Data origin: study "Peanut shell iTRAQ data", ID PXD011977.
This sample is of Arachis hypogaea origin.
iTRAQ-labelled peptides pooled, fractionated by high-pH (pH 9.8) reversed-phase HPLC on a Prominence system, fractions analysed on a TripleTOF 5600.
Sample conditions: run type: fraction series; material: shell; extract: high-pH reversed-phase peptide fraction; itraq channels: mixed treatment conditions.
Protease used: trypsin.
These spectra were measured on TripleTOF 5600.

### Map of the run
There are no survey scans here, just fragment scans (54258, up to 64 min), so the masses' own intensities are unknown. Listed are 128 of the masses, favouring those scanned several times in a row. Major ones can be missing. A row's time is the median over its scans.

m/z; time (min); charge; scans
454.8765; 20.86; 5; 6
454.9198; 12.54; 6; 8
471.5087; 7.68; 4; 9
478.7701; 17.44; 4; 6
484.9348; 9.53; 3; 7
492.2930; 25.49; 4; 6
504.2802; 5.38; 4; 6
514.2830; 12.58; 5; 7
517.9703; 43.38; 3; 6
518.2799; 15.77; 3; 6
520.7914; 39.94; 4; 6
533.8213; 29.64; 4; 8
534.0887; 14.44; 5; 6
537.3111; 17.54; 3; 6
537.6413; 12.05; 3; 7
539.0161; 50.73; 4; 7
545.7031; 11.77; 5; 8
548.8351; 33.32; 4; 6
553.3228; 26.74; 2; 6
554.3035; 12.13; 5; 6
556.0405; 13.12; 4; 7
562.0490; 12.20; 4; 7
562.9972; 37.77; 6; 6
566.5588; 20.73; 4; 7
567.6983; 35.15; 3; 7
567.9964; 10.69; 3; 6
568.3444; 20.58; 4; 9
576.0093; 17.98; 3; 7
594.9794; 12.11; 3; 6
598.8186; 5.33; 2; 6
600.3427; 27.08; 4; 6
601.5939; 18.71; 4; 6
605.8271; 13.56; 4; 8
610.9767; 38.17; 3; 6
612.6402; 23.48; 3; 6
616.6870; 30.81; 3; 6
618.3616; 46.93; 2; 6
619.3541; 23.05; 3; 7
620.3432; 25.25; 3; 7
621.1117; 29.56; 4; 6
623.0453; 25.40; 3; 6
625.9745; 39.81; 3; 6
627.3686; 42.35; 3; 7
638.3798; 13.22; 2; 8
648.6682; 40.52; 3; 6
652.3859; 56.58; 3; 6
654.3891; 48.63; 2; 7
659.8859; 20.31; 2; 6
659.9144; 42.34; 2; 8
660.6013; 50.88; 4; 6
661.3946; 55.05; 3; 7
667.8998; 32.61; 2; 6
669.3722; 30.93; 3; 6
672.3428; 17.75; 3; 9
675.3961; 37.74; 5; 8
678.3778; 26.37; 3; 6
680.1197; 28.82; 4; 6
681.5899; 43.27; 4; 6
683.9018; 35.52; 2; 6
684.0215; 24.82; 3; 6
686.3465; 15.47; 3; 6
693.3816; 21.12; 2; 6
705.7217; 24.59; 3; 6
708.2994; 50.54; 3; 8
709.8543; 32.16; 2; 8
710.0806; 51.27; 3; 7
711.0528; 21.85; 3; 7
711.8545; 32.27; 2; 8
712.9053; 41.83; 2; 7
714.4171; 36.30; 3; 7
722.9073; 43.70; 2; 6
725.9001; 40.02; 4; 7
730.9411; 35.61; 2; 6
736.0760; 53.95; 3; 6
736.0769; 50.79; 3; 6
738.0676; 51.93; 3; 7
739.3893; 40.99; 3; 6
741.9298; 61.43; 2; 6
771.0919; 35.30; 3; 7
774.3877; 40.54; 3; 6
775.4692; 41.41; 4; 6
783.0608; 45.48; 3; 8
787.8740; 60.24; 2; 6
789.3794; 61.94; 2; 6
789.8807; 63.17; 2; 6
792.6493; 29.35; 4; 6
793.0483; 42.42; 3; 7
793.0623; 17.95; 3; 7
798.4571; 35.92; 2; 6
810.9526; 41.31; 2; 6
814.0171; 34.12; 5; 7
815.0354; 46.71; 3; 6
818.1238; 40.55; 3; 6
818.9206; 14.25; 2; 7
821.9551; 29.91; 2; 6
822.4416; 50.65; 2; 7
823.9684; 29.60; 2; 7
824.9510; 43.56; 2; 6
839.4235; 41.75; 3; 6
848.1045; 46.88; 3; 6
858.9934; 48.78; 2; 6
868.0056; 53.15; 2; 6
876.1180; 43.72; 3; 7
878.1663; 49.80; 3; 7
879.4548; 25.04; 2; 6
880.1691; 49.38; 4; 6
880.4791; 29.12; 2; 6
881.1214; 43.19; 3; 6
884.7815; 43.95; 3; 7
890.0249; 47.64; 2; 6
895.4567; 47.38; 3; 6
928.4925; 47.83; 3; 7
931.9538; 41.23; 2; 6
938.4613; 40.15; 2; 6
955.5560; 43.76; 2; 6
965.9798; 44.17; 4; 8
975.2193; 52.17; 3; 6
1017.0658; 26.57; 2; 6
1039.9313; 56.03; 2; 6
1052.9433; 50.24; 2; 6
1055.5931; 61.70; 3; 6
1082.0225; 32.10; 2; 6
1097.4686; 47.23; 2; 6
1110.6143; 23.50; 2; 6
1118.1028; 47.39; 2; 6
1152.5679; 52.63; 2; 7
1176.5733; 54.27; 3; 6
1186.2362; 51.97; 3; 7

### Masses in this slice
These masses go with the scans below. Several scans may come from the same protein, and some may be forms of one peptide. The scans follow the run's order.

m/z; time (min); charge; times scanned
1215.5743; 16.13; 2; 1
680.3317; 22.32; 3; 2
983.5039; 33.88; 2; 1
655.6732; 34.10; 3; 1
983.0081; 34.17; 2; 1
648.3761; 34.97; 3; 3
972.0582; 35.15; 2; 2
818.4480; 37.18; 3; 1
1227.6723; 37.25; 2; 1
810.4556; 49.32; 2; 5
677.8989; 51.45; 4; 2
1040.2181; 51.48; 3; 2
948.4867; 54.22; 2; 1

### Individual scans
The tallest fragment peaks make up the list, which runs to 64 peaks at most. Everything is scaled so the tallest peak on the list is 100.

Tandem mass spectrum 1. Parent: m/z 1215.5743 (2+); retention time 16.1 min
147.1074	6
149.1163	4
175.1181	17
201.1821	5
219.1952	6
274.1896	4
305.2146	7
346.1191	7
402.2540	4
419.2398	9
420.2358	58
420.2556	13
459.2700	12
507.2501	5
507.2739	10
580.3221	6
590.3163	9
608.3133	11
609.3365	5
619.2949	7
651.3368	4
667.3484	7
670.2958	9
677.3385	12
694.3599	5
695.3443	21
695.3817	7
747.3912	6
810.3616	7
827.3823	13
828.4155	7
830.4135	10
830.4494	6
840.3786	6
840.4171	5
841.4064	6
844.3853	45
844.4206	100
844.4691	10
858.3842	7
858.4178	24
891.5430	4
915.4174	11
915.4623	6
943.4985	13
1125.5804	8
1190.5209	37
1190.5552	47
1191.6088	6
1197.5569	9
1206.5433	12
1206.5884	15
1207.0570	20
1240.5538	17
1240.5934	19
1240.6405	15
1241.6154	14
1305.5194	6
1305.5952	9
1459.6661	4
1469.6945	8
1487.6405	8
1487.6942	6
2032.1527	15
Assignment: [iTRAQ8plex]-DSTSYGPLDC[Carbamidomethyl]SVPQC[Carbamidomethyl]GQVR (confident, 99%)
Fragment assignments:
147.1074	6	?
149.1163	4	?
175.1181	17	y1
201.1821	5	?
219.1952	6	?
274.1896	4	y2
305.2146	7	whole tag
346.1191	7	QC[Carbamidomethyl]G internal
402.2540	4	?
419.2398	9	?
420.2358	58	b1
420.2556	13	?
459.2700	12	y4
507.2501	5	y9-NH3++
507.2739	10	b2
580.3221	6	a3
590.3163	9	b3-H2O
608.3133	11	b3
609.3365	5	?
619.2949	7	y5
651.3368	4	?
667.3484	7	?
670.2958	9	PQC[Carbamidomethyl]GQV internal
677.3385	12	b4-H2O
694.3599	5	?
695.3443	21	b4
695.3817	7	?
747.3912	6	?
810.3616	7	?
827.3823	13	y7-NH3
828.4155	7	?
830.4135	10	a5
830.4494	6	?
840.3786	6	?
840.4171	5	b5-H2O
841.4064	6	?
844.3853	45	?
844.4206	100	y7
844.4691	10	?
858.3842	7	?
858.4178	24	b5
891.5430	4	?
915.4174	11	?
915.4623	6	?
943.4985	13	?
1125.5804	8	b8
1190.5209	37	?
1190.5552	47	y10
1191.6088	6	?
1197.5569	9	?
1206.5433	12	precursor-H2O++
1206.5884	15	?
1207.0570	20	precursor-NH3++
1240.5538	17	?
1240.5934	19	b9
1240.6405	15	?
1241.6154	14	?
1305.5194	6	?
1305.5952	9	?
1459.6661	4	a11
1469.6945	8	?
1487.6405	8	b11
1487.6942	6	?
2032.1527	15	?

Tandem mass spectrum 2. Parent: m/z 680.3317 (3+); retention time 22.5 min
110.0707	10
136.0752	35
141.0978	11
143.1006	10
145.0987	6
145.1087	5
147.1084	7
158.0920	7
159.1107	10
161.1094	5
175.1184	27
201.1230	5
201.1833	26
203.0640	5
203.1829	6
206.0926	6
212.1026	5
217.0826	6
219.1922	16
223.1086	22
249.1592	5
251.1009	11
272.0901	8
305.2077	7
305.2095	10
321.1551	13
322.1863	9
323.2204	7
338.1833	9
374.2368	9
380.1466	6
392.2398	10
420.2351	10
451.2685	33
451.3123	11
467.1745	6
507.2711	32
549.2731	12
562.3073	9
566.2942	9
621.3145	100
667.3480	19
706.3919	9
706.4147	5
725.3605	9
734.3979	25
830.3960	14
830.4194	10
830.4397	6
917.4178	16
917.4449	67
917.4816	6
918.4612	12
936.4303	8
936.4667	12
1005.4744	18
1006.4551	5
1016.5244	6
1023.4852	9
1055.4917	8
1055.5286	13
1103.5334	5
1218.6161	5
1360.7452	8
Assignment: [iTRAQ8plex]-SDNLSDSVSYTDIYR (confident, 99%)
Fragment assignments:
110.0707	10	?
136.0752	35	imm. Y
141.0978	11	?
143.1006	10	?
145.0987	6	?
145.1087	5	?
147.1084	7	?
158.0920	7	y1-NH3
159.1107	10	?
161.1094	5	?
175.1184	27	y1
201.1230	5	LS internal
201.1833	26	?
203.0640	5	?
203.1829	6	?
206.0926	6	?
212.1026	5	?
217.0826	6	TD internal
219.1922	16	?
223.1086	22	SY-CO internal
249.1592	5	?
251.1009	11	SY internal
272.0901	8	?
305.2077	7	?
305.2095	10	?
321.1551	13	y2-NH3
322.1863	9	?
323.2204	7	?
338.1833	9	y2
374.2368	9	?
380.1466	6	YTD internal
392.2398	10	b1
420.2351	10	?
451.2685	33	y3
451.3123	11	?
467.1745	6	SYTD internal
507.2711	32	b2
549.2731	12	y4-NH3
562.3073	9	?
566.2942	9	y4
621.3145	100	b3
667.3480	19	y5
706.3919	9	?
706.4147	5	?
725.3605	9	?
734.3979	25	b4
830.3960	14	y6
830.4194	10	?
830.4397	6	?
917.4178	16	?
917.4449	67	y7
917.4816	6	?
918.4612	12	b6-H2O
936.4303	8	?
936.4667	12	b6
1005.4744	18	b7-H2O
1006.4551	5	b7-NH3
1016.5244	6	y8
1023.4852	9	b7
1055.4917	8	?
1055.5286	13	?
1103.5334	5	y9
1218.6161	5	?
1360.7452	8	?

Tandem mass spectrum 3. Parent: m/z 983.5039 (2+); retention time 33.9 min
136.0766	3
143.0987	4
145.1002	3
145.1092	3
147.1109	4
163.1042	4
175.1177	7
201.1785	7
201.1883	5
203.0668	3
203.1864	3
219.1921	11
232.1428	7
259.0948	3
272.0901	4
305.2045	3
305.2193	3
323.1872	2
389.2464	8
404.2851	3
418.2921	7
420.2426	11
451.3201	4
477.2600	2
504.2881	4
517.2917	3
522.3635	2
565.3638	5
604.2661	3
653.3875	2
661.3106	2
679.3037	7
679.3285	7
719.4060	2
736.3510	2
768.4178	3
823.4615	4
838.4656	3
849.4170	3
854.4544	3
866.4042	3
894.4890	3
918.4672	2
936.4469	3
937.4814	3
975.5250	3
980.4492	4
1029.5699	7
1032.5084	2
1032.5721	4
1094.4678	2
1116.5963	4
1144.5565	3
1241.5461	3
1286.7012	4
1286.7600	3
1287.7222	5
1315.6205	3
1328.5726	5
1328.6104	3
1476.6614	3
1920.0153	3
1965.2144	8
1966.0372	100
Assignment: [iTRAQ8plex]-DGSDGLSPSELVDTLR at M+1 (confident, 99%)
Fragment assignments:
136.0766	3	?
143.0987	4	?
145.1002	3	?
145.1092	3	?
147.1109	4	?
163.1042	4	?
175.1177	7	y1
201.1785	7	?
201.1883	5	?
203.0668	3	?
203.1864	3	?
219.1921	11	?
232.1428	7	?
259.0948	3	?
272.0901	4	?
305.2045	3	?
305.2193	3	?
323.1872	2	?
389.2464	8	y3
404.2851	3	?
418.2921	7	?
420.2426	11	b1
451.3201	4	?
477.2600	2	b2
504.2881	4	?
517.2917	3	?
522.3635	2	?
565.3638	5	?
604.2661	3	?
653.3875	2	?
661.3106	2	b4-H2O
679.3037	7	?
679.3285	7	b4
719.4060	2	?
736.3510	2	b5
768.4178	3	?
823.4615	4	?
838.4656	3	?
849.4170	3	b6
854.4544	3	?
866.4042	3	?
894.4890	3	?
918.4672	2	?
936.4469	3	b7
937.4814	3	?
975.5250	3	?
980.4492	4	?
1029.5699	7	y9
1032.5084	2	?
1032.5721	4	?
1094.4678	2	?
1116.5963	4	y10
1144.5565	3	?
1241.5461	3	?
1286.7012	4	y12
1286.7600	3	?
1287.7222	5	?
1315.6205	3	?
1328.5726	5	?
1328.6104	3	?
1476.6614	3	?
1920.0153	3	?
1965.2144	8	?
1966.0372	100	?

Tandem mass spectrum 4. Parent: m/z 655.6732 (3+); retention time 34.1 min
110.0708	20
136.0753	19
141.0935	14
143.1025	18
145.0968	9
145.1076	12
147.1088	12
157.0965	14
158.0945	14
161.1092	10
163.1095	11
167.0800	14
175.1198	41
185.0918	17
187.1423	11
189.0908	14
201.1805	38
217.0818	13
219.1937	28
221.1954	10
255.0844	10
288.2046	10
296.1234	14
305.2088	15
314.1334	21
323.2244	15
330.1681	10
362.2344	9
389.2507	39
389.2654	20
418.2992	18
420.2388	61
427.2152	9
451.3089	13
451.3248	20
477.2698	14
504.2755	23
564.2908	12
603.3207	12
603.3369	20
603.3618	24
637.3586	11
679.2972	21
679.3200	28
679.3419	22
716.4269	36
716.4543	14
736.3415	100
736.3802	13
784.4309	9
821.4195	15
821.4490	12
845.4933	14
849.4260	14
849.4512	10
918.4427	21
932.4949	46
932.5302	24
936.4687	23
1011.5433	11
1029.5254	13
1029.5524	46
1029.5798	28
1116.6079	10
Assignment: [iTRAQ8plex]-DGSDGLSPSELVDTLR (confident, 99%)
Fragment assignments:
110.0708	20	?
136.0753	19	?
141.0935	14	?
143.1025	18	?
145.0968	9	?
145.1076	12	?
147.1088	12	?
157.0965	14	SP-CO internal
158.0945	14	y1-NH3
161.1092	10	?
163.1095	11	?
167.0800	14	SP-H2O internal
175.1198	41	y1
185.0918	17	SP internal
187.1423	11	?
189.0908	14	?
201.1805	38	?
217.0818	13	SE internal
219.1937	28	?
221.1954	10	?
255.0844	10	?
288.2046	10	y2
296.1234	14	PSE-H2O internal
305.2088	15	?
314.1334	21	PSE internal
323.2244	15	?
330.1681	10	SEL internal
362.2344	9	?
389.2507	39	y3
389.2654	20	?
418.2992	18	?
420.2388	61	b1
427.2152	9	PSEL internal
451.3089	13	?
451.3248	20	?
477.2698	14	b2
504.2755	23	y4
564.2908	12	b3
603.3207	12	?
603.3369	20	y5
603.3618	24	?
637.3586	11	?
679.2972	21	?
679.3200	28	b4
679.3419	22	?
716.4269	36	y6
716.4543	14	?
736.3415	100	b5
736.3802	13	y14-NH3++
784.4309	9	?
821.4195	15	?
821.4490	12	?
845.4933	14	?
849.4260	14	b6
849.4512	10	?
918.4427	21	b7-H2O
932.4949	46	y8
932.5302	24	?
936.4687	23	b7
1011.5433	11	y9-H2O
1029.5254	13	?
1029.5524	46	y9
1029.5798	28	?
1116.6079	10	y10

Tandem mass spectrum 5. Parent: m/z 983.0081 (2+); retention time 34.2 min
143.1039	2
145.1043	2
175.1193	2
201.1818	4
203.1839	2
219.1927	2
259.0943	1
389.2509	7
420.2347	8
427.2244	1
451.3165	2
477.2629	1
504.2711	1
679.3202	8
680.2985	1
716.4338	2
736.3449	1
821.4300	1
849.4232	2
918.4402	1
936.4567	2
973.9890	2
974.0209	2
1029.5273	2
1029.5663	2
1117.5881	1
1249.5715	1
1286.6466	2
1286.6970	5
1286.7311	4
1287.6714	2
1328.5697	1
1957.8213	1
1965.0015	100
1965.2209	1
The same neutral mass as scan 4, in a different charge state and at about the same time. Shared peaks include scan 4's b5, b6, b7, y1, y3, y4, y6 and y9.
Assignment: [iTRAQ8plex]-DGSDGLSPSELVDTLR (confident, 99%)
Fragment assignments:
143.1039	2	?
145.1043	2	?
175.1193	2	y1
201.1818	4	?
203.1839	2	?
219.1927	2	?
259.0943	1	?
389.2509	7	y3
420.2347	8	b1
427.2244	1	?
451.3165	2	?
477.2629	1	b2
504.2711	1	y4
679.3202	8	b4
680.2985	1	?
716.4338	2	y6
736.3449	1	b5
821.4300	1	a6
849.4232	2	b6
918.4402	1	b7-H2O
936.4567	2	b7
973.9890	2	precursor-H2O++
974.0209	2	?
1029.5273	2	?
1029.5663	2	y9
1117.5881	1	?
1249.5715	1	b10
1286.6466	2	?
1286.6970	5	y12
1286.7311	4	?
1287.6714	2	?
1328.5697	1	?
1957.8213	1	?
1965.0015	100	precursor
1965.2209	1	?

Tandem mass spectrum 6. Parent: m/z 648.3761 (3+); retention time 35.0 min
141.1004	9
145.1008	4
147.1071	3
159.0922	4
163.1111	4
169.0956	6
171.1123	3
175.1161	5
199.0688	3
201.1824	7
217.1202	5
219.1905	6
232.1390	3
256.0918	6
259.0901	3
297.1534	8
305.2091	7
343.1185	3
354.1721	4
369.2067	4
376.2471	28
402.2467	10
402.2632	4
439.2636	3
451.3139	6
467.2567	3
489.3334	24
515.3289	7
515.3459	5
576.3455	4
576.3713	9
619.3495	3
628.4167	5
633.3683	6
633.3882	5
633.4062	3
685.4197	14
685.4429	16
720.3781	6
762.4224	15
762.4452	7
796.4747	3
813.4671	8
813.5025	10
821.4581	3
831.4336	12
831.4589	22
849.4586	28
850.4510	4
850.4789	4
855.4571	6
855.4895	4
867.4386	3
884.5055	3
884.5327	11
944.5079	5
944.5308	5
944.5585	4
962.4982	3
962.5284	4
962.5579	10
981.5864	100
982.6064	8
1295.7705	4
Assignment: [iTRAQ8plex]-AISGESIPAQGLLGLGR (confident, 99%)
Fragment assignments:
141.1004	9	?
145.1008	4	?
147.1071	3	?
159.0922	4	?
163.1111	4	?
169.0956	6	PA internal
171.1123	3	GL internal
175.1161	5	y1
199.0688	3	?
201.1824	7	?
217.1202	5	?
219.1905	6	?
232.1390	3	y2
256.0918	6	?
259.0901	3	?
297.1534	8	PAQ internal
305.2091	7	?
343.1185	3	?
354.1721	4	?
369.2067	4	?
376.2471	28	b1
402.2467	10	y4
402.2632	4	?
439.2636	3	?
451.3139	6	?
467.2567	3	?
489.3334	24	b2
515.3289	7	y5
515.3459	5	?
576.3455	4	?
576.3713	9	b3
619.3495	3	?
628.4167	5	y6
633.3683	6	?
633.3882	5	b4
633.4062	3	?
685.4197	14	?
685.4429	16	y7
720.3781	6	?
762.4224	15	b5
762.4452	7	?
796.4747	3	y8-NH3
813.4671	8	?
813.5025	10	y8
821.4581	3	?
831.4336	12	?
831.4589	22	b6-H2O
849.4586	28	b6
850.4510	4	?
850.4789	4	?
855.4571	6	?
855.4895	4	?
867.4386	3	?
884.5055	3	?
884.5327	11	y9
944.5079	5	?
944.5308	5	b7-H2O
944.5585	4	?
962.4982	3	?
962.5284	4	?
962.5579	10	b7
981.5864	100	y10
982.6064	8	?
1295.7705	4	?

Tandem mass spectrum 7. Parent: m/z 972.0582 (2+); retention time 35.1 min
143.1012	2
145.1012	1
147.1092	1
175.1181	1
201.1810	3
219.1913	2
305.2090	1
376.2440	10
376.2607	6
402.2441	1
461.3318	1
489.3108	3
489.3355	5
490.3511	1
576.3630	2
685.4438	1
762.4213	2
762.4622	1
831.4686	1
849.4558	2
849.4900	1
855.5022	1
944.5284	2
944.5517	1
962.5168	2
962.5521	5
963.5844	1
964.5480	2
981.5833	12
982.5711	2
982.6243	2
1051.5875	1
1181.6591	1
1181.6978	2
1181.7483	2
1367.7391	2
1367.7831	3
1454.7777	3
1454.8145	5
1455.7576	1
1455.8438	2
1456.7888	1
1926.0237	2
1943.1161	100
The same neutral mass as scan 6, at another charge and at about the same time. Shared peaks include that scan's b3, b5, b6, b7, y1, y4, y7 and y10.
Assignment: [iTRAQ8plex]-AISGESIPAQGLLGLGR (confident, 99%)
Fragment assignments:
143.1012	2	?
145.1012	1	?
147.1092	1	?
175.1181	1	y1
201.1810	3	?
219.1913	2	?
305.2090	1	?
376.2440	10	b1
376.2607	6	?
402.2441	1	y4
461.3318	1	a2
489.3108	3	?
489.3355	5	b2
490.3511	1	?
576.3630	2	b3
685.4438	1	y7
762.4213	2	b5
762.4622	1	?
831.4686	1	?
849.4558	2	b6
849.4900	1	?
855.5022	1	?
944.5284	2	b7-H2O
944.5517	1	?
962.5168	2	?
962.5521	5	b7
963.5844	1	?
964.5480	2	y10-NH3
981.5833	12	y10
982.5711	2	?
982.6243	2	?
1051.5875	1	?
1181.6591	1	?
1181.6978	2	y12
1181.7483	2	?
1367.7391	2	?
1367.7831	3	y14
1454.7777	3	?
1454.8145	5	y15
1455.7576	1	?
1455.8438	2	?
1456.7888	1	?
1926.0237	2	?
1943.1161	100	precursor

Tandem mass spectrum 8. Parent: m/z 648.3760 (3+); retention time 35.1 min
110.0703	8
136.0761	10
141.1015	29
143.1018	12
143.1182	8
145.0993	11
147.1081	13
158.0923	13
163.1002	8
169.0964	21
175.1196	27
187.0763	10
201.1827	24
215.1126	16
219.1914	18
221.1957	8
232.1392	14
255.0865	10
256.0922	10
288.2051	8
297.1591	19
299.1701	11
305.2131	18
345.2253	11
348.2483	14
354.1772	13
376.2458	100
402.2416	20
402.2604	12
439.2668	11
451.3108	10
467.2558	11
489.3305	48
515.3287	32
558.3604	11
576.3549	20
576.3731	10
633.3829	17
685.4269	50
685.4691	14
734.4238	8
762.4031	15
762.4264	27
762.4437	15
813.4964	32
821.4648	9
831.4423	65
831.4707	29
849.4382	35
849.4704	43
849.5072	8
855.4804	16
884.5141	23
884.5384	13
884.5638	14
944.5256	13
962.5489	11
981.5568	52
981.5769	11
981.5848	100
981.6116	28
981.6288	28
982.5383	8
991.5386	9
Same precursor as scan 6 and at about the same time. The peaks in common include that scan's y1, y2, y4, y5, y7, y8, y9 and y10.
Assignment: [iTRAQ8plex]-AISGESIPAQGLLGLGR (confident, 99%)
Fragment assignments:
110.0703	8	?
136.0761	10	?
141.1015	29	PA-CO internal
143.1018	12	?
143.1182	8	?
145.0993	11	?
147.1081	13	?
158.0923	13	y1-NH3
163.1002	8	?
169.0964	21	PA internal
175.1196	27	y1
187.0763	10	?
201.1827	24	?
215.1126	16	y2-NH3
219.1914	18	?
221.1957	8	?
232.1392	14	y2
255.0865	10	?
256.0922	10	?
288.2051	8	?
297.1591	19	?
299.1701	11	QGL internal
305.2131	18	whole tag
345.2253	11	y3
348.2483	14	a1
354.1772	13	PAQG internal
376.2458	100	b1
402.2416	20	y4
402.2604	12	?
439.2668	11	?
451.3108	10	?
467.2558	11	?
489.3305	48	b2
515.3287	32	y5
558.3604	11	b3-H2O
576.3549	20	?
576.3731	10	b3
633.3829	17	b4
685.4269	50	y7
685.4691	14	?
734.4238	8	?
762.4031	15	?
762.4264	27	b5
762.4437	15	?
813.4964	32	y8
821.4648	9	a6
831.4423	65	b6-H2O
831.4707	29	?
849.4382	35	?
849.4704	43	b6
849.5072	8	?
855.4804	16	?
884.5141	23	?
884.5384	13	y9
884.5638	14	?
944.5256	13	b7-H2O
962.5489	11	b7
981.5568	52	?
981.5769	11	?
981.5848	100	y10
981.6116	28	?
981.6288	28	?
982.5383	8	?
991.5386	9	?

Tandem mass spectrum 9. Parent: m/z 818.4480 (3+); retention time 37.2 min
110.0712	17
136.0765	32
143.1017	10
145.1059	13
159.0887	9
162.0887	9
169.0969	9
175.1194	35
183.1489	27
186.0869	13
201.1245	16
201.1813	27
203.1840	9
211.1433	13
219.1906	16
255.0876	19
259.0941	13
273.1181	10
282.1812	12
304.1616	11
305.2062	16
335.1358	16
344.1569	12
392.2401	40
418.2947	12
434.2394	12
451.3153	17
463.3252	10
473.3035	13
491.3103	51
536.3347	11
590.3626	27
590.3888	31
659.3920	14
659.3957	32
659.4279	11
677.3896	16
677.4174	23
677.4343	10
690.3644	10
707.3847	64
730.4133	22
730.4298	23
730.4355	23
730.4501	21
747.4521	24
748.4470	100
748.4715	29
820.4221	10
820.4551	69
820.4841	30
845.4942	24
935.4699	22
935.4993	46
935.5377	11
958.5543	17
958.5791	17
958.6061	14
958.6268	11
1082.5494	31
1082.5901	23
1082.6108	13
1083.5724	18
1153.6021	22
Assignment: [iTRAQ8plex]-SVVSAPIASGQAFNIGNYVVR (confident, 99%)
Fragment assignments:
110.0712	17	?
136.0765	32	imm. Y
143.1017	10	?
145.1059	13	?
159.0887	9	?
162.0887	9	?
169.0969	9	AP internal
175.1194	35	y1
183.1489	27	PI-CO internal
186.0869	13	GQ internal
201.1245	16	?
201.1813	27	?
203.1840	9	?
211.1433	13	PI internal
219.1906	16	?
255.0876	19	?
259.0941	13	?
273.1181	10	SGQ internal
282.1812	12	API internal
304.1616	11	?
305.2062	16	?
335.1358	16	GNY internal
344.1569	12	ASGQ internal
392.2401	40	b1
418.2947	12	?
434.2394	12	?
451.3153	17	?
463.3252	10	a2
473.3035	13	b2-H2O
491.3103	51	b2
536.3347	11	?
590.3626	27	?
590.3888	31	b3
659.3920	14	?
659.3957	32	b4-H2O
659.4279	11	?
677.3896	16	?
677.4174	23	b4
677.4343	10	?
690.3644	10	y6-NH3
707.3847	64	y6
730.4133	22	?
730.4298	23	?
730.4355	23	b5-H2O
730.4501	21	?
747.4521	24	?
748.4470	100	b5
748.4715	29	?
820.4221	10	?
820.4551	69	y7
820.4841	30	?
845.4942	24	b6
935.4699	22	?
935.4993	46	?
935.5377	11	?
958.5543	17	?
958.5791	17	b7
958.6061	14	?
958.6268	11	?
1082.5494	31	?
1082.5901	23	?
1082.6108	13	?
1083.5724	18	?
1153.6021	22	?

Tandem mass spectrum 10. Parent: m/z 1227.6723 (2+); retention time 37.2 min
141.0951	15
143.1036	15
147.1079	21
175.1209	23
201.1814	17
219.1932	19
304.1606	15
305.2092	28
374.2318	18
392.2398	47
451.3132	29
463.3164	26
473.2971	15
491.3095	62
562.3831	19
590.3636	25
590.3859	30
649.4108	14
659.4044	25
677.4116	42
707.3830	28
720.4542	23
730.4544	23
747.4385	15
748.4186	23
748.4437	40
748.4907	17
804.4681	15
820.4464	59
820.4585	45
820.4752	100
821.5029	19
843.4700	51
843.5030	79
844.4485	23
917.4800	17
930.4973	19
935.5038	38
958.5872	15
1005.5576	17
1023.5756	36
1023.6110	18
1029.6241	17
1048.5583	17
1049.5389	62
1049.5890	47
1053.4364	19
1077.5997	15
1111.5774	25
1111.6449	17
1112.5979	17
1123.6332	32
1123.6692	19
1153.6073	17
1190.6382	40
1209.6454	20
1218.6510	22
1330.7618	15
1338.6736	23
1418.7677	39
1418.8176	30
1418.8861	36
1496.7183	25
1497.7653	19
Compared with scan 9, the neutral mass is about 1.01 Da heavier. Shared peaks include that scan's b1, b2, b3, b4, b5, b7, y1 and y6.
Assignment: [iTRAQ8plex]-SVVSAPIASGQAFN[Deamidated]IGNYVVR (fairly confident, 90%)
Fragment assignments:
141.0951	15	?
143.1036	15	?
147.1079	21	?
175.1209	23	y1
201.1814	17	?
219.1932	19	?
304.1606	15	?
305.2092	28	?
374.2318	18	?
392.2398	47	b1
451.3132	29	?
463.3164	26	a2
473.2971	15	b2-H2O
491.3095	62	b2
562.3831	19	a3
590.3636	25	?
590.3859	30	b3
649.4108	14	?
659.4044	25	b4-H2O
677.4116	42	b4
707.3830	28	y6
720.4542	23	a5
730.4544	23	b5-H2O
747.4385	15	?
748.4186	23	?
748.4437	40	b5
748.4907	17	?
804.4681	15	?
820.4464	59	?
820.4585	45	?
820.4752	100	y7
821.5029	19	?
843.4700	51	?
843.5030	79	?
844.4485	23	?
917.4800	17	?
930.4973	19	?
935.5038	38	y8
958.5872	15	b7
1005.5576	17	?
1023.5756	36	?
1023.6110	18	?
1029.6241	17	b8
1048.5583	17	?
1049.5389	62	?
1049.5890	47	?
1053.4364	19	?
1077.5997	15	?
1111.5774	25	?
1111.6449	17	?
1112.5979	17	?
1123.6332	32	?
1123.6692	19	?
1153.6073	17	y10
1190.6382	40	?
1209.6454	20	?
1218.6510	22	precursor-H2O++
1330.7618	15	?
1338.6736	23	y12
1418.7677	39	?
1418.8176	30	?
1418.8861	36	?
1496.7183	25	?
1497.7653	19	?

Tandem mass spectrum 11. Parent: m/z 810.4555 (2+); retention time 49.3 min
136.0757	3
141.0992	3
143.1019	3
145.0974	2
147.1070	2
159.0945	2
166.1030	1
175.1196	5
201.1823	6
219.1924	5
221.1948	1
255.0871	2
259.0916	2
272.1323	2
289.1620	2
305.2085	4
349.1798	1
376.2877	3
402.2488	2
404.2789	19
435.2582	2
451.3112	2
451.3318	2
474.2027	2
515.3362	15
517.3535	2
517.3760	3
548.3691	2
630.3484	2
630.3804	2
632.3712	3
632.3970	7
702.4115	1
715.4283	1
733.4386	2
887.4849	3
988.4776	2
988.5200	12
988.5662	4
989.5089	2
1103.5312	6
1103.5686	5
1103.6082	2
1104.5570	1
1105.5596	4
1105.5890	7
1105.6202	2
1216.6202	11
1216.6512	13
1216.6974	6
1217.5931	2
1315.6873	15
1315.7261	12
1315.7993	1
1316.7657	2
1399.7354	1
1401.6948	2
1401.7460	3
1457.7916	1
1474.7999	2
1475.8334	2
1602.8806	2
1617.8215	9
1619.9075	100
Assignment: [iTRAQ8plex]-VIN[Deamidated]TWADIINR (confident, 99%)
Fragment assignments:
136.0757	3	?
141.0992	3	?
143.1019	3	?
145.0974	2	?
147.1070	2	?
159.0945	2	imm. W
166.1030	1	?
175.1196	5	y1
201.1823	6	?
219.1924	5	?
221.1948	1	?
255.0871	2	?
259.0916	2	?
272.1323	2	y2-NH3
289.1620	2	y2
305.2085	4	?
349.1798	1	?
376.2877	3	a1
402.2488	2	y3
404.2789	19	b1
435.2582	2	?
451.3112	2	?
451.3318	2	?
474.2027	2	?
515.3362	15	y4
517.3535	2	?
517.3760	3	?
548.3691	2	?
630.3484	2	y5
630.3804	2	?
632.3712	3	?
632.3970	7	b3
702.4115	1	?
715.4283	1	b4-H2O
733.4386	2	b4
887.4849	3	y7
988.4776	2	?
988.5200	12	y8
988.5662	4	?
989.5089	2	?
1103.5312	6	y9
1103.5686	5	?
1103.6082	2	?
1104.5570	1	?
1105.5596	4	?
1105.5890	7	b7
1105.6202	2	?
1216.6202	11	y10
1216.6512	13	?
1216.6974	6	?
1217.5931	2	?
1315.6873	15	?
1315.7261	12	?
1315.7993	1	?
1316.7657	2	?
1399.7354	1	?
1401.6948	2	?
1401.7460	3	?
1457.7916	1	?
1474.7999	2	?
1475.8334	2	?
1602.8806	2	?
1617.8215	9	?
1619.9075	100	precursor

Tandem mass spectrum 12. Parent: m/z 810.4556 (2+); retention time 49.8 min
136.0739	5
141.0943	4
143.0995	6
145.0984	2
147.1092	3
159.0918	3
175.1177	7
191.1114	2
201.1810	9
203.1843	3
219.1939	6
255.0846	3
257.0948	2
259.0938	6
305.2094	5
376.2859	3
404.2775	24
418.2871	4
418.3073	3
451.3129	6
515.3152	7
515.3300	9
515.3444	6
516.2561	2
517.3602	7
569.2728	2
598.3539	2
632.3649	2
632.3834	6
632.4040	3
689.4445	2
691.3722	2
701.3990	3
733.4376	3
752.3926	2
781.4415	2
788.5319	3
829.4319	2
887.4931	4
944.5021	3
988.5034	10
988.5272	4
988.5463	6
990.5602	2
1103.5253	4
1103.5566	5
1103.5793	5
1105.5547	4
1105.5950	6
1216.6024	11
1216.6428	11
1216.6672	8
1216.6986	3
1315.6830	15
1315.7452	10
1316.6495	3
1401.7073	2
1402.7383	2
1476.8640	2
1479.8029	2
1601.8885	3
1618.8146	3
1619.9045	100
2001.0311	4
The same precursor as scan 11 and at about the same time. The peaks in common include scan 11's b1, b3, b4, b7, y1, y4, y8 and y10.
Assignment: [iTRAQ8plex]-VIN[Deamidated]TWADIINR (confident, 99%)
Fragment assignments:
136.0739	5	?
141.0943	4	?
143.0995	6	?
145.0984	2	?
147.1092	3	?
159.0918	3	imm. W
175.1177	7	y1
191.1114	2	?
201.1810	9	?
203.1843	3	?
219.1939	6	?
255.0846	3	?
257.0948	2	?
259.0938	6	?
305.2094	5	?
376.2859	3	a1
404.2775	24	b1
418.2871	4	?
418.3073	3	?
451.3129	6	?
515.3152	7	?
515.3300	9	y4
515.3444	6	?
516.2561	2	?
517.3602	7	b2
569.2728	2	?
598.3539	2	?
632.3649	2	?
632.3834	6	b3
632.4040	3	?
689.4445	2	?
691.3722	2	?
701.3990	3	y6
733.4376	3	b4
752.3926	2	?
781.4415	2	?
788.5319	3	?
829.4319	2	?
887.4931	4	?
944.5021	3	?
988.5034	10	?
988.5272	4	y8
988.5463	6	?
990.5602	2	b6
1103.5253	4	?
1103.5566	5	y9
1103.5793	5	?
1105.5547	4	?
1105.5950	6	b7
1216.6024	11	?
1216.6428	11	y10
1216.6672	8	?
1216.6986	3	?
1315.6830	15	?
1315.7452	10	?
1316.6495	3	?
1401.7073	2	?
1402.7383	2	?
1476.8640	2	?
1479.8029	2	?
1601.8885	3	?
1618.8146	3	?
1619.9045	100	precursor
2001.0311	4	?

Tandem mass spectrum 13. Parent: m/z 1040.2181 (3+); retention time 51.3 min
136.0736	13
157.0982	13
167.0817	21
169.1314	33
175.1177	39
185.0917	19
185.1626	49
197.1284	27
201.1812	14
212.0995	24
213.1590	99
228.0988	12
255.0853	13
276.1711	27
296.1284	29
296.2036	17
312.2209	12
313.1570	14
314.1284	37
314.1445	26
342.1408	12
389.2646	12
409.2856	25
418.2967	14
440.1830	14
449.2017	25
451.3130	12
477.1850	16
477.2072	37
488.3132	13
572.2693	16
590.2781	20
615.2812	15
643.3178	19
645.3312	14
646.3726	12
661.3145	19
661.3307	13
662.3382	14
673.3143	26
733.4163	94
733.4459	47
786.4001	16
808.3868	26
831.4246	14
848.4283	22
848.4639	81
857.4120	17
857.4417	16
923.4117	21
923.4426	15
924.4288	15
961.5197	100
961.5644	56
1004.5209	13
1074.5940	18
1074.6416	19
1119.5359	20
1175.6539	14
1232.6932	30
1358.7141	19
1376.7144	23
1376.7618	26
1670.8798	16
Assignment: VLVPVPSEYLAFDPNTGSGTIIDSGTVITR (fairly confident, 90%)
Fragment assignments:
136.0736	13	imm. Y
157.0982	13	?
167.0817	21	PS-H2O internal
169.1314	33	VP-CO internal
175.1177	39	y1
185.0917	19	PS internal
185.1626	49	a2
197.1284	27	VP internal
201.1812	14	?
212.0995	24	PN internal
213.1590	99	b2
228.0988	12	?
255.0853	13	?
276.1711	27	y2
296.1284	29	?
296.2036	17	?
312.2209	12	b3
313.1570	14	?
314.1284	37	?
314.1445	26	?
342.1408	12	?
389.2646	12	?
409.2856	25	b4
418.2967	14	?
440.1830	14	?
449.2017	25	?
451.3130	12	?
477.1850	16	?
477.2072	37	?
488.3132	13	y4
572.2693	16	?
590.2781	20	PSEYL internal
615.2812	15	?
643.3178	19	?
645.3312	14	?
646.3726	12	y6
661.3145	19	PSEYLA internal
661.3307	13	?
662.3382	14	?
673.3143	26	PVPSEY internal
733.4163	94	y7
733.4459	47	?
786.4001	16	?
808.3868	26	?
831.4246	14	y8-NH3
848.4283	22	?
848.4639	81	y8
857.4120	17	?
857.4417	16	?
923.4117	21	?
923.4426	15	?
924.4288	15	?
961.5197	100	y9
961.5644	56	?
1004.5209	13	?
1074.5940	18	y10
1074.6416	19	?
1119.5359	20	?
1175.6539	14	y11
1232.6932	30	y12
1358.7141	19	y14-H2O
1376.7144	23	y14
1376.7618	26	?
1670.8798	16	y17-H2O

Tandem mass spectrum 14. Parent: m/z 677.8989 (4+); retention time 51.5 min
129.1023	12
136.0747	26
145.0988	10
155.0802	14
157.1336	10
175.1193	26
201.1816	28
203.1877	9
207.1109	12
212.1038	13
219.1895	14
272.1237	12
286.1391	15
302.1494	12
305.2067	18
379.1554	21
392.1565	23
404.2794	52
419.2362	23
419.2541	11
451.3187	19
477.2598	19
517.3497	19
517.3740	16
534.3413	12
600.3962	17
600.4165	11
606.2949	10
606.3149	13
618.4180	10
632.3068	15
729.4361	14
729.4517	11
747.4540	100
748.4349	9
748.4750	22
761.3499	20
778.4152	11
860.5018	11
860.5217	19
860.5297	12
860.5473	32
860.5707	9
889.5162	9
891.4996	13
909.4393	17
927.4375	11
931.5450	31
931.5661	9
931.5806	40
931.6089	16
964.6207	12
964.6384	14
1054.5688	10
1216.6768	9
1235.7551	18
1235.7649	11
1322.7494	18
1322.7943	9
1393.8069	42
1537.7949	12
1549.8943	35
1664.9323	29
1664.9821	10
Assignment: [iTRAQ8plex]-VLTELAIDGVASGVDIK[iTRAQ8plex]PFR (confident, 99%)
Fragment assignments:
129.1023	12	?
136.0747	26	?
145.0988	10	?
155.0802	14	?
157.1336	10	?
175.1193	26	y1
201.1816	28	?
203.1877	9	?
207.1109	12	?
212.1038	13	?
219.1895	14	?
272.1237	12	DGV internal
286.1391	15	IDG internal
302.1494	12	?
305.2067	18	?
379.1554	21	?
392.1565	23	?
404.2794	52	b1
419.2362	23	y3
419.2541	11	?
451.3187	19	?
477.2598	19	?
517.3497	19	?
517.3740	16	b2
534.3413	12	?
600.3962	17	b3-H2O
600.4165	11	?
606.2949	10	?
606.3149	13	?
618.4180	10	b3
632.3068	15	?
729.4361	14	?
729.4517	11	b4-H2O
747.4540	100	b4
748.4349	9	?
748.4750	22	?
761.3499	20	?
778.4152	11	?
860.5018	11	?
860.5217	19	?
860.5297	12	?
860.5473	32	b5
860.5707	9	?
889.5162	9	y14++
891.4996	13	?
909.4393	17	?
927.4375	11	?
931.5450	31	?
931.5661	9	?
931.5806	40	b6
931.6089	16	?
964.6207	12	y5
964.6384	14	?
1054.5688	10	?
1216.6768	9	?
1235.7551	18	y8
1235.7649	11	?
1322.7494	18	?
1322.7943	9	y9
1393.8069	42	y10
1537.7949	12	?
1549.8943	35	y12
1664.9323	29	y13
1664.9821	10	?

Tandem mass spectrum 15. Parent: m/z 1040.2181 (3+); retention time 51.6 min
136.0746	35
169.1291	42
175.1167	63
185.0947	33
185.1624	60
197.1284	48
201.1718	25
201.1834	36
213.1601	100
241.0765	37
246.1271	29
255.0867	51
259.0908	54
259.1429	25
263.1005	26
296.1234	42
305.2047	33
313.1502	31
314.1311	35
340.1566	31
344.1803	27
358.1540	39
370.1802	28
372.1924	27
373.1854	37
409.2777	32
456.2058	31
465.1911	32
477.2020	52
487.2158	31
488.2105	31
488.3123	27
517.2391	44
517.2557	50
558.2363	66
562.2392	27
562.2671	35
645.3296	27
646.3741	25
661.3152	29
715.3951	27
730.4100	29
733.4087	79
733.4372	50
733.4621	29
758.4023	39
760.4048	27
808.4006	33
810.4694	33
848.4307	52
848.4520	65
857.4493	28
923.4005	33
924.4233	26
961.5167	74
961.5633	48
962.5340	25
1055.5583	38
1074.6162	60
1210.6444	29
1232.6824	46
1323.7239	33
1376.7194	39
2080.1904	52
The same precursor as scan 13 and at about the same time. The peaks in common include that scan's y4, y6, y7, y8, y9, y10, y12 and y14.
Assignment: VLVPVPSEYLAFDPNTGSGTIIDSGTVITR (fairly confident, 90%)
Fragment assignments:
136.0746	35	imm. Y
169.1291	42	?
175.1167	63	y1
185.0947	33	?
185.1624	60	a2
197.1284	48	?
201.1718	25	?
201.1834	36	?
213.1601	100	b2
241.0765	37	?
246.1271	29	?
255.0867	51	?
259.0908	54	?
259.1429	25	y2-NH3
263.1005	26	?
296.1234	42	PSE-H2O internal
305.2047	33	?
313.1502	31	PNT internal
314.1311	35	PSE internal
340.1566	31	?
344.1803	27	?
358.1540	39	?
370.1802	28	?
372.1924	27	?
373.1854	37	?
409.2777	32	b4
456.2058	31	?
465.1911	32	?
477.2020	52	?
487.2158	31	?
488.2105	31	?
488.3123	27	y4
517.2391	44	?
517.2557	50	?
558.2363	66	?
562.2392	27	?
562.2671	35	?
645.3296	27	?
646.3741	25	y6
661.3152	29	PSEYLA internal
715.3951	27	y7-H2O
730.4100	29	?
733.4087	79	y7
733.4372	50	?
733.4621	29	?
758.4023	39	?
760.4048	27	?
808.4006	33	?
810.4694	33	?
848.4307	52	?
848.4520	65	y8
857.4493	28	?
923.4005	33	?
924.4233	26	?
961.5167	74	y9
961.5633	48	?
962.5340	25	?
1055.5583	38	?
1074.6162	60	y10
1210.6444	29	?
1232.6824	46	y12
1323.7239	33	?
1376.7194	39	y14
2080.1904	52	?

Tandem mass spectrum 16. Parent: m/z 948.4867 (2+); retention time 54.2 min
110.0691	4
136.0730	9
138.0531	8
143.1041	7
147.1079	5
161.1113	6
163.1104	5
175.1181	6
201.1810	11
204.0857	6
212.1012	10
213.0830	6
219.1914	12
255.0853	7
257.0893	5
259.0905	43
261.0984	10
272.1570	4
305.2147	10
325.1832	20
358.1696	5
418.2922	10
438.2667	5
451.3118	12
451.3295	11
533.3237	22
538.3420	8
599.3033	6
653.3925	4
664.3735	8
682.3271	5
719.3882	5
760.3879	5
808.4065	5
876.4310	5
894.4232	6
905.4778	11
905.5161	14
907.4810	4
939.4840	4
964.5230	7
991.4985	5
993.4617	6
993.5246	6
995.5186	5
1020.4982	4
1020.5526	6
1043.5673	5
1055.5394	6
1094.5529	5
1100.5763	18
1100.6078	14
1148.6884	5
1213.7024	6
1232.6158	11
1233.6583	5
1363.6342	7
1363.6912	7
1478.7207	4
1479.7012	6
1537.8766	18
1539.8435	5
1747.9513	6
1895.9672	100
Assignment: [iTRAQ8plex]-IDMPDDWIGIFNR (fairly confident, 90%)
Fragment assignments:
110.0691	4	?
136.0730	9	?
138.0531	8	?
143.1041	7	?
147.1079	5	?
161.1113	6	?
163.1104	5	?
175.1181	6	y1
201.1810	11	?
204.0857	6	?
212.1012	10	?
213.0830	6	?
219.1914	12	?
255.0853	7	?
257.0893	5	?
259.0905	43	?
261.0984	10	?
272.1570	4	?
305.2147	10	whole tag
325.1832	20	?
358.1696	5	?
418.2922	10	b1
438.2667	5	?
451.3118	12	?
451.3295	11	?
533.3237	22	b2
538.3420	8	?
599.3033	6	?
653.3925	4	?
664.3735	8	b3
682.3271	5	y11++
719.3882	5	?
760.3879	5	?
808.4065	5	?
876.4310	5	b5
894.4232	6	?
905.4778	11	?
905.5161	14	y7
907.4810	4	?
939.4840	4	precursor-H2O++
964.5230	7	?
991.4985	5	?
993.4617	6	?
993.5246	6	?
995.5186	5	?
1020.4982	4	?
1020.5526	6	?
1043.5673	5	?
1055.5394	6	?
1094.5529	5	?
1100.5763	18	?
1100.6078	14	?
1148.6884	5	?
1213.7024	6	?
1232.6158	11	y10
1233.6583	5	?
1363.6342	7	y11
1363.6912	7	?
1478.7207	4	?
1479.7012	6	?
1537.8766	18	?
1539.8435	5	?
1747.9513	6	?
1895.9672	100	precursor

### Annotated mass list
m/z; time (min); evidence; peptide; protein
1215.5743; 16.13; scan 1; [iTRAQ8plex]-DSTSYGPLDC[Carbamidomethyl]SVPQC[Carbamidomethyl]GQVR; Peptidase A1 domain-containing protein (A0A445C9G1)
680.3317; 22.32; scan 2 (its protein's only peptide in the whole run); [iTRAQ8plex]-SDNLSDSVSYTDIYR; 7,8-dihydroneopterin aldolase (A0A444ZBX0) (rests on one peptide)
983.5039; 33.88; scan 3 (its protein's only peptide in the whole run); [iTRAQ8plex]-DGSDGLSPSELVDTLR at M+1; Phosphoribosylglycinamide formyltransferase, chloroplastic (A0A445CS42) (rests on one peptide)
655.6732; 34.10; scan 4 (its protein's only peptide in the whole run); [iTRAQ8plex]-DGSDGLSPSELVDTLR; Phosphoribosylglycinamide formyltransferase, chloroplastic (A0A445CS42) (rests on one peptide)
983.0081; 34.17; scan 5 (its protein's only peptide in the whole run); [iTRAQ8plex]-DGSDGLSPSELVDTLR; Phosphoribosylglycinamide formyltransferase, chloroplastic (A0A445CS42) (rests on one peptide)
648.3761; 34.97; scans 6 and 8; [iTRAQ8plex]-AISGESIPAQGLLGLGR; Peptidase A1 domain-containing protein (A0A445C9G1)
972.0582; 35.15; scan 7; [iTRAQ8plex]-AISGESIPAQGLLGLGR; Peptidase A1 domain-containing protein (A0A445C9G1)
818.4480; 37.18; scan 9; [iTRAQ8plex]-SVVSAPIASGQAFNIGNYVVR; Peptidase A1 domain-containing protein (A0A445C9G1)
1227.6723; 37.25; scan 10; [iTRAQ8plex]-SVVSAPIASGQAFN[Deamidated]IGNYVVR; Peptidase A1 domain-containing protein (A0A445C9G1)
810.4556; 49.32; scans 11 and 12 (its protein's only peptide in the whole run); [iTRAQ8plex]-VIN[Deamidated]TWADIINR; psbA (rests on one peptide)
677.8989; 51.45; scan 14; [iTRAQ8plex]-VLTELAIDGVASGVDIK[iTRAQ8plex]PFR; FAD dependent oxidoreductase domain-containing protein (A0A444XYK1)
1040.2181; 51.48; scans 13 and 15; VLVPVPSEYLAFDPNTGSGTIIDSGTVITR; Peptidase A1 domain-containing protein (A0A445C9G1)
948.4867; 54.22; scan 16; [iTRAQ8plex]-IDMPDDWIGIFNR; FAD dependent oxidoreductase domain-containing protein (A0A444XYK1)

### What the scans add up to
- Scans 1, 6, 7, 8, 9, 10, 13 and 15: 4 peptides of Peptidase A1 domain-containing protein (Ahy_A07g033407, A0A445C9G1). These scans cover residues 80-100, 140-158, 207-223 and 294-323 of its 436 residues.
- Scans 14 and 16: 2 peptides of FAD dependent oxidoreductase domain-containing protein (Ahy_B08g089678, A0A444XYK1). These scans cover residues 218-230 and 453-472 of its 482 residues.